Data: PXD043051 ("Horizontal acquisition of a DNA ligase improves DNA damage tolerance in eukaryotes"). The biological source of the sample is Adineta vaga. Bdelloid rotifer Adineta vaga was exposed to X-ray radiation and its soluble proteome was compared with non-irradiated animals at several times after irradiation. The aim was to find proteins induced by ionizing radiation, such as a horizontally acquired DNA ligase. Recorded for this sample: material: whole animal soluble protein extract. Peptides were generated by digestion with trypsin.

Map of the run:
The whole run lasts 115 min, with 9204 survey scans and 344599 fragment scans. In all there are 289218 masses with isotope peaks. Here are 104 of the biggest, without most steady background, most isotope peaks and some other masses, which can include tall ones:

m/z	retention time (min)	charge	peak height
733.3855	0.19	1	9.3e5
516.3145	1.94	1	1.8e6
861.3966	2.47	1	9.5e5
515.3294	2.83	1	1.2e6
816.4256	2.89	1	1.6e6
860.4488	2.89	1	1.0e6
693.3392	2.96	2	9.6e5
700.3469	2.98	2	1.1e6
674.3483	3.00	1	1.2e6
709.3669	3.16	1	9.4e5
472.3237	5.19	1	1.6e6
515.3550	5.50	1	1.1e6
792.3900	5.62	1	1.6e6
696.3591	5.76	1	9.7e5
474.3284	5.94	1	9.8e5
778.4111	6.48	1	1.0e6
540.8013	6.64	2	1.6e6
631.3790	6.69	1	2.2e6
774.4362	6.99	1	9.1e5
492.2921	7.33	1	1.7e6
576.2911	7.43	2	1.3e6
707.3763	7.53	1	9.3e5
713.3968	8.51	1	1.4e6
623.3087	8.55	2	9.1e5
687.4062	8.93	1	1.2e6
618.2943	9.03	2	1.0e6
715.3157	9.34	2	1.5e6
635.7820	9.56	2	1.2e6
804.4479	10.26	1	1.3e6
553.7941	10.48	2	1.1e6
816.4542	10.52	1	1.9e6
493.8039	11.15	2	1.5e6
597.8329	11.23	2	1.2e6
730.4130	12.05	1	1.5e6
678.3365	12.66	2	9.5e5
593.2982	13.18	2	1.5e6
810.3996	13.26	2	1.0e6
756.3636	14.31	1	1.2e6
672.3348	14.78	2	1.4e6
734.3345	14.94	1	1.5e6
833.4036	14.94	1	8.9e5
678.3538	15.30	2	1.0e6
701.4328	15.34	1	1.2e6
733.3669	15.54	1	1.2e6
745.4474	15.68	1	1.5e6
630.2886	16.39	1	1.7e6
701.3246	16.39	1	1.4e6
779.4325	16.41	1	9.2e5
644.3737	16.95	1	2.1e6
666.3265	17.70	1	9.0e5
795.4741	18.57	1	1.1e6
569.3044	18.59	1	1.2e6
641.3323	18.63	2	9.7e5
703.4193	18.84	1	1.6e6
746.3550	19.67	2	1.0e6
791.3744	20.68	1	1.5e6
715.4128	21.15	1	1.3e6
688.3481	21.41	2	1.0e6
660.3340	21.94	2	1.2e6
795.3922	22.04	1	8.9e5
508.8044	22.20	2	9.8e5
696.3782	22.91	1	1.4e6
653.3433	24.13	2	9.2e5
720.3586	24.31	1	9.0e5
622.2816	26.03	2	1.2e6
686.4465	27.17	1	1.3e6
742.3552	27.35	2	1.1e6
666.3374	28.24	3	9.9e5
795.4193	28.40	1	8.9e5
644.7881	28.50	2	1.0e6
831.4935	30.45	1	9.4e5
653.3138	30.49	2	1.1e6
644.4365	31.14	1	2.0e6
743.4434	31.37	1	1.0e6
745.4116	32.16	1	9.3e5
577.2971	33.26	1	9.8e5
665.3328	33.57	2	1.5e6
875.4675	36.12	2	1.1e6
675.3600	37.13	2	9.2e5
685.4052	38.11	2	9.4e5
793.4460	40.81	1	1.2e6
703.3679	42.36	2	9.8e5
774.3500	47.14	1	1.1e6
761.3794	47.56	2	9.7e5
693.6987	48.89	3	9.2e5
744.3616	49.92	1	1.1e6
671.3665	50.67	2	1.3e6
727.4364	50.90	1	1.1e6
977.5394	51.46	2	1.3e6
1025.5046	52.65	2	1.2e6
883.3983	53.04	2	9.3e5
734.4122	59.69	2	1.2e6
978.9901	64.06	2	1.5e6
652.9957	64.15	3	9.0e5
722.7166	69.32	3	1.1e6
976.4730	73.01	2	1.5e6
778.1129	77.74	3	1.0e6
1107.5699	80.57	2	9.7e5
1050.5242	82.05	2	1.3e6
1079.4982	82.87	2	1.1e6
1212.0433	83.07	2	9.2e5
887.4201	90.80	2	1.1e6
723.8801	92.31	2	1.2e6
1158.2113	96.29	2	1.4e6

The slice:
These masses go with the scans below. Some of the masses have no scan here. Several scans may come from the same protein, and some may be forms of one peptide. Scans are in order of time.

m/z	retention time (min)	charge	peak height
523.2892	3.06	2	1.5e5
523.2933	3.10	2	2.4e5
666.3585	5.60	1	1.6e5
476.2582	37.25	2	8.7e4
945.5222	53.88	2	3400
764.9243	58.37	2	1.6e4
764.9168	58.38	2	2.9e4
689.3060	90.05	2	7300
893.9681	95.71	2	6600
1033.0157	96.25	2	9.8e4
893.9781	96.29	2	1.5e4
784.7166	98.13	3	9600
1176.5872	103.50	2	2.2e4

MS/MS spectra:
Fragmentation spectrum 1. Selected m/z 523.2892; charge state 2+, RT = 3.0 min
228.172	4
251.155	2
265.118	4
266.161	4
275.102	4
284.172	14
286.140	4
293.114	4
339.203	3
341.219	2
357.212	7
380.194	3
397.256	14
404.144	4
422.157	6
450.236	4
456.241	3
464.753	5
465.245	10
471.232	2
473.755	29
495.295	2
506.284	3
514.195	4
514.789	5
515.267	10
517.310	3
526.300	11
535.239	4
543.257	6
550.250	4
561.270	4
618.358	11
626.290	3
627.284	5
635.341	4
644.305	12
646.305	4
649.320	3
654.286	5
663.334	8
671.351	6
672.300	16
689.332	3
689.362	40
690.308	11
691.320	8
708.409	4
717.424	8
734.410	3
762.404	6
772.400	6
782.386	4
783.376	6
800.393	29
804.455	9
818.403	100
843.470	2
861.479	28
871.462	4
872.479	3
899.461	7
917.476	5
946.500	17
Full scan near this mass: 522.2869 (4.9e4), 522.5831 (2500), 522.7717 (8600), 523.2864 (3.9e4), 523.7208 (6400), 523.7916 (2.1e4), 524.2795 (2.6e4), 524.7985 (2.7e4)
Possible identities: {"VKEYELHK": 0.99}
Assigned peaks:
- b2, 228.172
- int. EY-CO, 265.118
- y2-H2O, 266.161
- int. EY-H2O, 275.102
- y2, 284.172
- int. EY, 293.114
- b3-H2O, 339.203
- b3, 357.212
- int. ELH, 380.194
- y3, 397.256
- int. EYE-H2O, 404.144
- int. EYE, 422.157
- b7^2+, 450.236
- y7-H2O^2+, 464.753
- y7-NH3^2+, 465.245
- y7^2+, 473.755
- y4, 526.300
- int. EYEL, 535.239
- int. YELH, 543.257
- int. KEYE, 550.250
- b5, 649.320
- y5-H2O, 671.351
- y5, 689.362
- a6, 734.410
- b6, 762.404
- y6-H2O, 800.393
- y6, 818.403
- b7, 899.461
- y7, 946.500

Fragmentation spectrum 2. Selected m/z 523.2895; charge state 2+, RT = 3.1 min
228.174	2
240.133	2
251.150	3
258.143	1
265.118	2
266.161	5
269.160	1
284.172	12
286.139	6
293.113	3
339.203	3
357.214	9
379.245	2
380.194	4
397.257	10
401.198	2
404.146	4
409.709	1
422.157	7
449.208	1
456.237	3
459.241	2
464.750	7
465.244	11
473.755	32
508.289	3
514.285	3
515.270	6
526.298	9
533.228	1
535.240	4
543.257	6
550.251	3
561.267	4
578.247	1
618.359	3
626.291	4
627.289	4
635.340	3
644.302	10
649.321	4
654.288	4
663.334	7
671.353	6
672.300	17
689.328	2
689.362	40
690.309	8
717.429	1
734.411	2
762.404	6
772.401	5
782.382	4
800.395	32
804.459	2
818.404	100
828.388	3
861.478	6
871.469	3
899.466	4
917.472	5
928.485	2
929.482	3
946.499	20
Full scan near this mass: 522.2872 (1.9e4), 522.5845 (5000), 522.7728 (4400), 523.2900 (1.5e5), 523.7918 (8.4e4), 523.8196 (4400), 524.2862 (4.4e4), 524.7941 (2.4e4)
The same precursor as scan 1 and at about the same time. The peaks in common include that scan's b7, y2, y3, y4, y5, y6, y7 and y7^2+.
Possible identities: {"VKEYELHK": 0.99}
Assigned peaks:
- b2, 228.174
- int. KE-H2O, 240.133
- int. LH, 251.150
- int. KE, 258.143
- int. EY-CO, 265.118
- y2-H2O, 266.161
- y2, 284.172
- int. EY, 293.113
- b3-H2O, 339.203
- b3, 357.214
- y3-H2O, 379.245
- int. ELH, 380.194
- y3, 397.257
- y6-NH3^2+, 401.198
- int. EYE-H2O, 404.146
- y6^2+, 409.709
- int. EYE, 422.157
- y7-H2O^2+, 464.750
- y7-NH3^2+, 465.244
- y7^2+, 473.755
- y4-H2O, 508.289
- parent-H2O^2+, 514.285
- y4, 526.298
- int. EYEL, 535.240
- int. YELH, 543.257
- int. KEYE, 550.251
- b5, 649.321
- y5-H2O, 671.353
- y5, 689.362
- a6, 734.411
- b6, 762.404
- y6-H2O, 800.395
- y6, 818.404
- a7, 871.469
- b7, 899.466
- y7-H2O, 928.485
- y7-NH3, 929.482
- y7, 946.499

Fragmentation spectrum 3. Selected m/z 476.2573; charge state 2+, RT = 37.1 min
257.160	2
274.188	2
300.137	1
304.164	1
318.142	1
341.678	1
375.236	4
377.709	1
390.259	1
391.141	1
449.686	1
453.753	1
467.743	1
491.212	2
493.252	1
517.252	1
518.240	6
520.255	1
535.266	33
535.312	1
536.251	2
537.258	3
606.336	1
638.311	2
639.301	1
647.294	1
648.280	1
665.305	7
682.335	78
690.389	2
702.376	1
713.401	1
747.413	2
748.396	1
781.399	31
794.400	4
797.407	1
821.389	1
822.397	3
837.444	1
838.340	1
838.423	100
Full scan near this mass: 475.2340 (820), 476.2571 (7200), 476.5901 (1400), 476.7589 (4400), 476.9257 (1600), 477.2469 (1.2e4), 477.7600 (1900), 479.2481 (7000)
Possible identities: {"IGVFC(+57.02)TVR": 0.99}
Assigned peaks:
- y2-NH3, 257.160
- y2, 274.188
- int. GVF, 304.164
- y3, 375.236
- parent-NH3^2+, 467.743
- y4-H2O, 517.252
- y4-NH3, 518.240
- y4, 535.266
- y5-NH3, 665.305
- y5, 682.335
- y6, 781.399
- y7, 838.423

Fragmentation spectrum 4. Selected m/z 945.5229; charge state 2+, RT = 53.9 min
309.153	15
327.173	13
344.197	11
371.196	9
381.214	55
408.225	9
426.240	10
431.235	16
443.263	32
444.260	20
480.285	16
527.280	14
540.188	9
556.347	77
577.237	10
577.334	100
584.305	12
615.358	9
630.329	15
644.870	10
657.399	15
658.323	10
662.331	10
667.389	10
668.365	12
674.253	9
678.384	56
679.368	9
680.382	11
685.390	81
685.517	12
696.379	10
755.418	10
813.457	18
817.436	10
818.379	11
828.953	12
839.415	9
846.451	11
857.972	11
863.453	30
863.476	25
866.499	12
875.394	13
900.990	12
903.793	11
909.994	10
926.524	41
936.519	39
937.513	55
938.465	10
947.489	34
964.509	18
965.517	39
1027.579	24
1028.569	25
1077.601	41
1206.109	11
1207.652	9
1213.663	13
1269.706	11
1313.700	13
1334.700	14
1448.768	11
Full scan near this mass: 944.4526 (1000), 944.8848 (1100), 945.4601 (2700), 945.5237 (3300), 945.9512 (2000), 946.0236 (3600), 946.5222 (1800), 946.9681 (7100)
Possible identities: not identified

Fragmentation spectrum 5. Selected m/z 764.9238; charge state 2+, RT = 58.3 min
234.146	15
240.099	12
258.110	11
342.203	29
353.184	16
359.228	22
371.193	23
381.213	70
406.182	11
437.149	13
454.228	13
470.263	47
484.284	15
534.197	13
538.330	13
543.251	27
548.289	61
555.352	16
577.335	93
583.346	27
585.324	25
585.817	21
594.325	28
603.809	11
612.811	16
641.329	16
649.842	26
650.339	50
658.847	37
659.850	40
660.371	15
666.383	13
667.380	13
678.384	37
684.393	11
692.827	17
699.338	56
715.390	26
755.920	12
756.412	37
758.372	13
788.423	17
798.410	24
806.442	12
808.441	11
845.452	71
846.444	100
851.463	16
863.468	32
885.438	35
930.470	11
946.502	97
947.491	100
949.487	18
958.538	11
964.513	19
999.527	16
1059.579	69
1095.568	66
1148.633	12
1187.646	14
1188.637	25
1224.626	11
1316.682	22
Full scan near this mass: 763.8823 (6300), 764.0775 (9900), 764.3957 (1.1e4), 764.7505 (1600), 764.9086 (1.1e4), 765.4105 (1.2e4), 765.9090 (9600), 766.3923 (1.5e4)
Possible identities: {"VLEQLT(-18.01)GQTPVFSK": 0.30, "VLEQLTGQT(-18.01)PVFSK": 0.15, "another sequence or form": 0.55}
Assigned peaks for the first candidate:
- y2, 234.146
- int. EQ-H2O, 240.099
- int. EQ, 258.110
- b3, 342.203
- int. LEQ-H2O, 353.184
- int. LEQ, 371.193
- y3, 381.213
- int. EQLT(-18.01), 454.228
- b4, 470.263
- a5, 555.352
- y5, 577.335
- b5, 583.346
- y11-H2O^2+, 585.324
- y11-NH3^2+, 585.817
- y11^2+, 594.325
- y12-H2O^2+, 649.842
- y12-NH3^2+, 650.339
- y12^2+, 658.847
- y6-H2O, 660.371
- b6, 666.383
- y6, 678.384
- y13^2+, 715.390
- parent-H2O^2+, 755.920
- parent-NH3^2+, 756.412
- y7, 806.442
- y8-H2O, 845.452
- y8-NH3, 846.444
- b8, 851.463
- y8, 863.468
- y9, 946.502
- y10, 1059.579
- b11, 1148.633
- y11, 1187.646
- y12, 1316.682

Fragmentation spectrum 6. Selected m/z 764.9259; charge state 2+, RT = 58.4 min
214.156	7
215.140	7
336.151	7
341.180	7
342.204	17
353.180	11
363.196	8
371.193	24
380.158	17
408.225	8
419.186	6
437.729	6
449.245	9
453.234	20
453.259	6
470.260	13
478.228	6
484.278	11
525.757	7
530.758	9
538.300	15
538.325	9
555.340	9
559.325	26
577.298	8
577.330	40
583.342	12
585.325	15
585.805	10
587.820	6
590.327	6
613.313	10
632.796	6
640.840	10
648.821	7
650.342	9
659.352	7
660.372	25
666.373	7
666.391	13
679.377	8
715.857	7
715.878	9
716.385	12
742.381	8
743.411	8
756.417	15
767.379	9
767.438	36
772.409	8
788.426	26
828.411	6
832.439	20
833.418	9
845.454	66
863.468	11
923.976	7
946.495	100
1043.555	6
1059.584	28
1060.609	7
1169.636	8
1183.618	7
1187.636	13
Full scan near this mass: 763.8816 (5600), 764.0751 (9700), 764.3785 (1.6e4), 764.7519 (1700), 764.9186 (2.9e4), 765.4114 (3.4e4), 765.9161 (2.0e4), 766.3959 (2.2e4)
Possible identities: {"VLEQLTGQT(-18.01)PVFSK": 0.65, "VLEQLTGQTPVFS(-18.01)K": 0.25}
Assigned peaks for the first candidate:
- int. LT, 215.140
- b3, 342.204
- int. LEQ-H2O, 353.180
- y3-H2O, 363.196
- int. LEQ, 371.193
- int. QT(-18.01)PV, 408.225
- b4-NH3, 453.234
- b4, 470.260
- int. LEQL, 484.278
- y5-H2O, 559.325
- y5, 577.330
- b5, 583.342
- y11-H2O^2+, 585.325
- y11-NH3^2+, 585.805
- y12-NH3^2+, 650.342
- y6, 660.372
- b6-H2O, 666.391
- parent-NH3^2+, 756.417
- y7, 788.426
- y8-NH3, 828.411
- y8, 845.454
- y9, 946.495
- y10, 1059.584
- y11-H2O, 1169.636
- y11, 1187.636

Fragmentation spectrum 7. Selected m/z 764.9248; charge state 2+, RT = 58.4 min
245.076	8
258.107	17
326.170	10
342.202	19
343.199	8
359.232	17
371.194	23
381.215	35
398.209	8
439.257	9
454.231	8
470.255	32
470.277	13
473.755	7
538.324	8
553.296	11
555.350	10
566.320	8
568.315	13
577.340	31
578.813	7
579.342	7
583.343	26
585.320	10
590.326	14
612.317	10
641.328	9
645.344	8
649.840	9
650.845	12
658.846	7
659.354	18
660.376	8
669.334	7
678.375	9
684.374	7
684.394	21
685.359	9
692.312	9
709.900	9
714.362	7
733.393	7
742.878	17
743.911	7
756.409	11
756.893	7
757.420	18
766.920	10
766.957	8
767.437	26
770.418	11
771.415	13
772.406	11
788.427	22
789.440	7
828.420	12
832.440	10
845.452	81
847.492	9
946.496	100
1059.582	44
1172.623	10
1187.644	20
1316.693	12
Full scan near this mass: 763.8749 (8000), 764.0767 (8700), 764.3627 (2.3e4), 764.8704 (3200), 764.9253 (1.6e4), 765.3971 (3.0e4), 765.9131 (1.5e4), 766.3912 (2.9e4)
Possible identities: {"VLEQLTGQT(-18.01)PVFSK": 0.85, "another sequence or form": 0.15}
Assigned peaks:
- int. EQ, 258.107
- b3, 342.202
- int. QLT, 343.199
- int. LEQ, 371.194
- y3, 381.215
- b4, 470.255
- y9^2+, 473.755
- a5, 555.350
- b5-NH3, 566.320
- y5, 577.340
- b5, 583.343
- y11-H2O^2+, 585.320
- y12-H2O^2+, 649.840
- y12^2+, 658.846
- y6, 660.376
- b6, 684.394
- parent-NH3^2+, 756.409
- y7-H2O, 770.418
- y7-NH3, 771.415
- y7, 788.427
- y8-NH3, 828.420
- y8, 845.452
- y9, 946.496
- y10, 1059.582
- y11, 1187.644
- y12, 1316.693

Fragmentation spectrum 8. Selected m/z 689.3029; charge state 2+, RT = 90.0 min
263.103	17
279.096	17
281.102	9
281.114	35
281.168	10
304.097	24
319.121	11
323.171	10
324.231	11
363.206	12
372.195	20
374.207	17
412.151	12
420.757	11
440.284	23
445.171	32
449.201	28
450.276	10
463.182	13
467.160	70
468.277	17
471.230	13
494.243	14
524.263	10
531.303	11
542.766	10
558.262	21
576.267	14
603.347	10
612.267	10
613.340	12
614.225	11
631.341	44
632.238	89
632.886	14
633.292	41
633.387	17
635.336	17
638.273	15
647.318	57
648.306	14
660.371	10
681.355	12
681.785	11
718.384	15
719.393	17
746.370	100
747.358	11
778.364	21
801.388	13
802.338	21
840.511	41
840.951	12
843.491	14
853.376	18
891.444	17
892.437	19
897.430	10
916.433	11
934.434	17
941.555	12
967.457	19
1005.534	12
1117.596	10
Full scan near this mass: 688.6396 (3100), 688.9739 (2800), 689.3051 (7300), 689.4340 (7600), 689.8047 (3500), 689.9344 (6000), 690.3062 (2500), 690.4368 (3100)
Possible identities: {"YDPSIGIYGMDF": 0.99}
Assigned peaks:
- y2-H2O, 263.103
- b2, 279.096
- y2, 281.114
- int. GMD, 304.097
- y3, 412.151
- b4-H2O, 445.171
- b4, 463.182
- int. YGMD, 467.160
- b5-H2O, 558.262
- b5, 576.267
- y5-H2O, 614.225
- int. PSIGIY, 631.341
- y5, 632.238
- b6, 633.292
- b7, 746.370
- y7, 802.338
- y8-H2O, 897.430

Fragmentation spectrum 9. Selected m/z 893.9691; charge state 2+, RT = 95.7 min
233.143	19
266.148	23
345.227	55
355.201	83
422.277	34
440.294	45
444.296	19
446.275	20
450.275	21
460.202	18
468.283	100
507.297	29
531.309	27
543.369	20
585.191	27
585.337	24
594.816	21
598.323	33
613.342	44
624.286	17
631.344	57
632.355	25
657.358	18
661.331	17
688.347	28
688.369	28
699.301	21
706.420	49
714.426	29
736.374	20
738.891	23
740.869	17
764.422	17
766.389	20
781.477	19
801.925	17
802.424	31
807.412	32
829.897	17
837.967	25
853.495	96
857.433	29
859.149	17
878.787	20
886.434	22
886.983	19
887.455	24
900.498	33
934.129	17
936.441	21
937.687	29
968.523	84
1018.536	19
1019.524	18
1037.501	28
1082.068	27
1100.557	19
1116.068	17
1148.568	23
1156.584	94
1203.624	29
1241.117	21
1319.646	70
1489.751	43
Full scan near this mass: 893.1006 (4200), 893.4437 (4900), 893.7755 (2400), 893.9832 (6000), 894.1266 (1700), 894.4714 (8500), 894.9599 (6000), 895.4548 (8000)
Possible identities: {"PSIGIYGMDFYVVLGR": 0.99}
Assigned peaks:
- y3, 345.227
- b4, 355.201
- y4, 444.296
- b5-H2O, 450.275
- b5, 468.283
- y5, 543.369
- b6-H2O, 613.342
- b6, 631.344
- b7, 688.369
- y6, 706.420
- y13-H2O^2+, 736.374
- y14^2+, 801.925
- y14^2+ 13C, 802.424
- y7, 853.495
- y8, 968.523
- y10, 1156.584
- y11, 1319.646
- y13, 1489.751

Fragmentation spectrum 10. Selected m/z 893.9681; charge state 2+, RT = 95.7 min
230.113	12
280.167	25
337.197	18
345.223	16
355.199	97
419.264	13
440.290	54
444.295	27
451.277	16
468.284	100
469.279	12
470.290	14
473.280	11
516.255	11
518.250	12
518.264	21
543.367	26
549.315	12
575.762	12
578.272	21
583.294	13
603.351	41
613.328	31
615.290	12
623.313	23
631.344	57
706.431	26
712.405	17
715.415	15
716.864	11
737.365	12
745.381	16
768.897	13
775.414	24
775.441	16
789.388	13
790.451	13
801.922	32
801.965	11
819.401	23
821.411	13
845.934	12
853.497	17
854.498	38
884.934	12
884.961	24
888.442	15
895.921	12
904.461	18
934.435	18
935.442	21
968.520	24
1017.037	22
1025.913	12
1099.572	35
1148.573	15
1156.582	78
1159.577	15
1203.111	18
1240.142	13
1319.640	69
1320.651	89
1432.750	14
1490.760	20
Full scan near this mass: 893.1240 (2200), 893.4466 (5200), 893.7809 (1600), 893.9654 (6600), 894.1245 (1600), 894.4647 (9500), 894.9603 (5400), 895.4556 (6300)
The same precursor as scan 9 and at about the same time. The peaks in common include scan 9's y4, y5, y6, y7, y8, y10, y11 and y14^2+.
Possible identities: {"PSIGIYGMDFYVVLGR": 0.99}
Assigned peaks:
- b3-H2O, 280.167
- y3, 345.223
- b4, 355.199
- a5, 440.290
- y4, 444.295
- b5, 468.284
- y5, 543.367
- a6, 603.351
- b6-H2O, 613.328
- b6, 631.344
- y6, 706.431
- y12^2+, 716.864
- y13^2+, 745.381
- y14^2+, 801.922
- b8, 819.401
- y7, 853.497
- parent-H2O^2+, 884.961
- b9, 934.435
- y8, 968.520
- y9, 1099.572
- y10, 1156.582
- y11, 1319.640
- y11 13C, 1320.651
- y12, 1432.750

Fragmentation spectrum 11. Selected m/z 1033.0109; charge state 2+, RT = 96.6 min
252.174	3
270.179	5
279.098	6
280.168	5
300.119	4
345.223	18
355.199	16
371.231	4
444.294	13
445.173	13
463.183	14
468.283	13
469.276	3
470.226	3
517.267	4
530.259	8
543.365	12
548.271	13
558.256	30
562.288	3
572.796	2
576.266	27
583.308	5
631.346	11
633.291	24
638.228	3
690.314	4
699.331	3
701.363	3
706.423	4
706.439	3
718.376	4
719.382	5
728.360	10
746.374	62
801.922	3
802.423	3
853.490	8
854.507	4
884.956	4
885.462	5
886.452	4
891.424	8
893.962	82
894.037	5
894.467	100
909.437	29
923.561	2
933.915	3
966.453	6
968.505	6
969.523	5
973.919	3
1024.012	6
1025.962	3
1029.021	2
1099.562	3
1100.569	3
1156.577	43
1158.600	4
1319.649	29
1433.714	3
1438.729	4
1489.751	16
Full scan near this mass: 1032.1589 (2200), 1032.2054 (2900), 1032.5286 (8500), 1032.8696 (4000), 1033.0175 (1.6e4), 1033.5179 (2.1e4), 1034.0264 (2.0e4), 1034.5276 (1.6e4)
Compared with scan 9, the neutral mass is about 278.08 Da heavier. The peaks in common include scan 9's y4, y5, y6, y7, y10, y11, y13 and y14^2+. Shifted by that mass: that scan's b4 to 633.291 (b6 here), b5 to 746.374 (b7 here), b6 to 909.437 (b8 here), b7 to 966.453 (b9 here).
Possible identities: {"YDPSIGIYGMDFYVVLGR": 0.99}
Assigned peaks:
- b2, 279.098
- int. DPS, 300.119
- y3, 345.223
- int. PSIG, 355.199
- int. SIGI, 371.231
- y4, 444.294
- b4-H2O, 445.173
- b4, 463.183
- int. PSIGI, 468.283
- y5, 543.365
- a5, 548.271
- b5-H2O, 558.256
- b5, 576.266
- int. PSIGIY, 631.346
- b6, 633.291
- y6, 706.423
- a7, 718.376
- b7-H2O, 728.360
- b7, 746.374
- y14^2+, 801.922
- y14^2+ 13C, 802.423
- y7, 853.490
- y16-H2O^2+, 884.956
- y16-NH3^2+, 885.462
- b8-H2O, 891.424
- y16^2+, 893.962
- y16^2+ 13C, 894.467
- b8, 909.437
- b9, 966.453
- parent-H2O^2+, 1024.012
- y9, 1099.562
- y9 13C, 1100.569
- y10, 1156.577
- y11, 1319.649
- y13, 1489.751

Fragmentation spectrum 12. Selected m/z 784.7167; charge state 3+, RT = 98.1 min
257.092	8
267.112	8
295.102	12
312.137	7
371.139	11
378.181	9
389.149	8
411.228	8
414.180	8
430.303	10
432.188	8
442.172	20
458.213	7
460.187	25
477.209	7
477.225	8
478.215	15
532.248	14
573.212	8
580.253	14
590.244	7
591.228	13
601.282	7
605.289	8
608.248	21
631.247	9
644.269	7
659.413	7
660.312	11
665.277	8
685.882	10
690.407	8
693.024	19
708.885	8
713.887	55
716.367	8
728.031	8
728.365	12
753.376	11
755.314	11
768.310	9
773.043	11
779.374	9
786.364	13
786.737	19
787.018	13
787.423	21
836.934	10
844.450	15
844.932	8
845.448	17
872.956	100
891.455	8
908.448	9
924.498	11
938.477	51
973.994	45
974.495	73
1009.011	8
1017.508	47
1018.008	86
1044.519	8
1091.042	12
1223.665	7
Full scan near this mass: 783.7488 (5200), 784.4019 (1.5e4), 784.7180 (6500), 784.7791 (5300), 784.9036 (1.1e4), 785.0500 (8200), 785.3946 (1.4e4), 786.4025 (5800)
Possible identities: {"GNFSAMGNFGFGIQEHIDLGIK": 0.90}
Assigned peaks:
- b4-NH3, 389.149
- y4, 430.303
- b5-NH3, 460.187
- b5, 477.209
- a6, 580.253
- b6-H2O, 590.244
- b6-NH3, 591.228
- b6, 608.248
- b7, 665.277
- y13^2+, 713.887
- y14^2+, 787.423
- y15^2+, 844.450
- y16^2+, 872.956
- y17^2+, 938.477
- y18^2+, 973.994
- y18^2+ 13C, 974.495
- y19-NH3^2+, 1009.011
- y19^2+, 1017.508
- y19^2+ 13C, 1018.008
- y20^2+, 1091.042

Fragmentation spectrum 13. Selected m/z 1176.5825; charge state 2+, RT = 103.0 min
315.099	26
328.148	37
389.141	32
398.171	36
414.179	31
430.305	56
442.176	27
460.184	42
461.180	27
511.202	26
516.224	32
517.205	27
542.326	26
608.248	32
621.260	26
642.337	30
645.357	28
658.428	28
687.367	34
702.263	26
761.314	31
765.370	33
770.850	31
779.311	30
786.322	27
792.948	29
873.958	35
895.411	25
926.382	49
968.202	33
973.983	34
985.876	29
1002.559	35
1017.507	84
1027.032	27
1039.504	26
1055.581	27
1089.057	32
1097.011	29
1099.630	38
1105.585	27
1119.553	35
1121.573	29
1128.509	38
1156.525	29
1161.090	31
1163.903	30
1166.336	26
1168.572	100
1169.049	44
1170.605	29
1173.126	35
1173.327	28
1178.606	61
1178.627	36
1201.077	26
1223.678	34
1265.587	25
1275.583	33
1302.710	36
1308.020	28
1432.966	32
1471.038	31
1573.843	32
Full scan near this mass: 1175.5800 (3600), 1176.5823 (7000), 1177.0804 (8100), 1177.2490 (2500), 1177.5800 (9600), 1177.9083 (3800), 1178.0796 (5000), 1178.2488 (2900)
Same neutral mass as scan 12, at another charge, but 5 min later. The peaks in common include scan 12's b6, y4, y18^2+ and y19^2+.
Possible identities: {"GNFSAMGNFGFGIQEHIDLGIK": 0.85, "another sequence or form": 0.15}
Assigned peaks:
- b4-NH3, 389.141
- y4, 430.305
- b5-NH3, 460.184
- b6, 608.248
- b8, 779.311
- b17-H2O^2+, 895.411
- b9, 926.382
- y18^2+, 973.983
- y19^2+, 1017.507
- y14, 1573.843

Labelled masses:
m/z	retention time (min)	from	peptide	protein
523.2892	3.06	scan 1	VKEYELHK	Ribosomal protein L11 (B3G4T3)
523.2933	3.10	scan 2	VKEYELHK	Ribosomal protein L11 (B3G4T3)
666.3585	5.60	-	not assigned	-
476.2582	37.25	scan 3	IGVFC(+57.02)TVR	Ribosomal protein L11 (B3G4T3)
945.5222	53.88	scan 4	not assigned	-
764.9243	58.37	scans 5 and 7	VLEQLTGQT(-18.01)PVFSK	Ribosomal protein L11 (B3G4T3)
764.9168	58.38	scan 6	VLEQLTGQT(-18.01)PVFSK (site uncertain)	Ribosomal protein L11 (B3G4T3)
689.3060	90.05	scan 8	YDPSIGIYGMDF	Ribosomal protein L11 (B3G4T3)
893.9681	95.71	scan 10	PSIGIYGMDFYVVLGR	Ribosomal protein L11 (B3G4T3)
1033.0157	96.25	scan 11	YDPSIGIYGMDFYVVLGR	Ribosomal protein L11 (B3G4T3)
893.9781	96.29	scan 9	PSIGIYGMDFYVVLGR	Ribosomal protein L11 (B3G4T3)
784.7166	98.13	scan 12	GNFSAMGNFGFGIQEHIDLGIK	Ribosomal protein L11 (B3G4T3)
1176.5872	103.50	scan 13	GNFSAMGNFGFGIQEHIDLGIK	Ribosomal protein L11 (B3G4T3)

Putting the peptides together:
- Scans 1, 2, 3, 6, 7, 8, 9, 10, 11, 12 and 13: 7 peptides of Ribosomal protein L11 (B3G4T3, Adineta vaga). These scans cover residues 66-79, 95-102 and 116-163 of its 214 residues. Scan 5 may belong here too.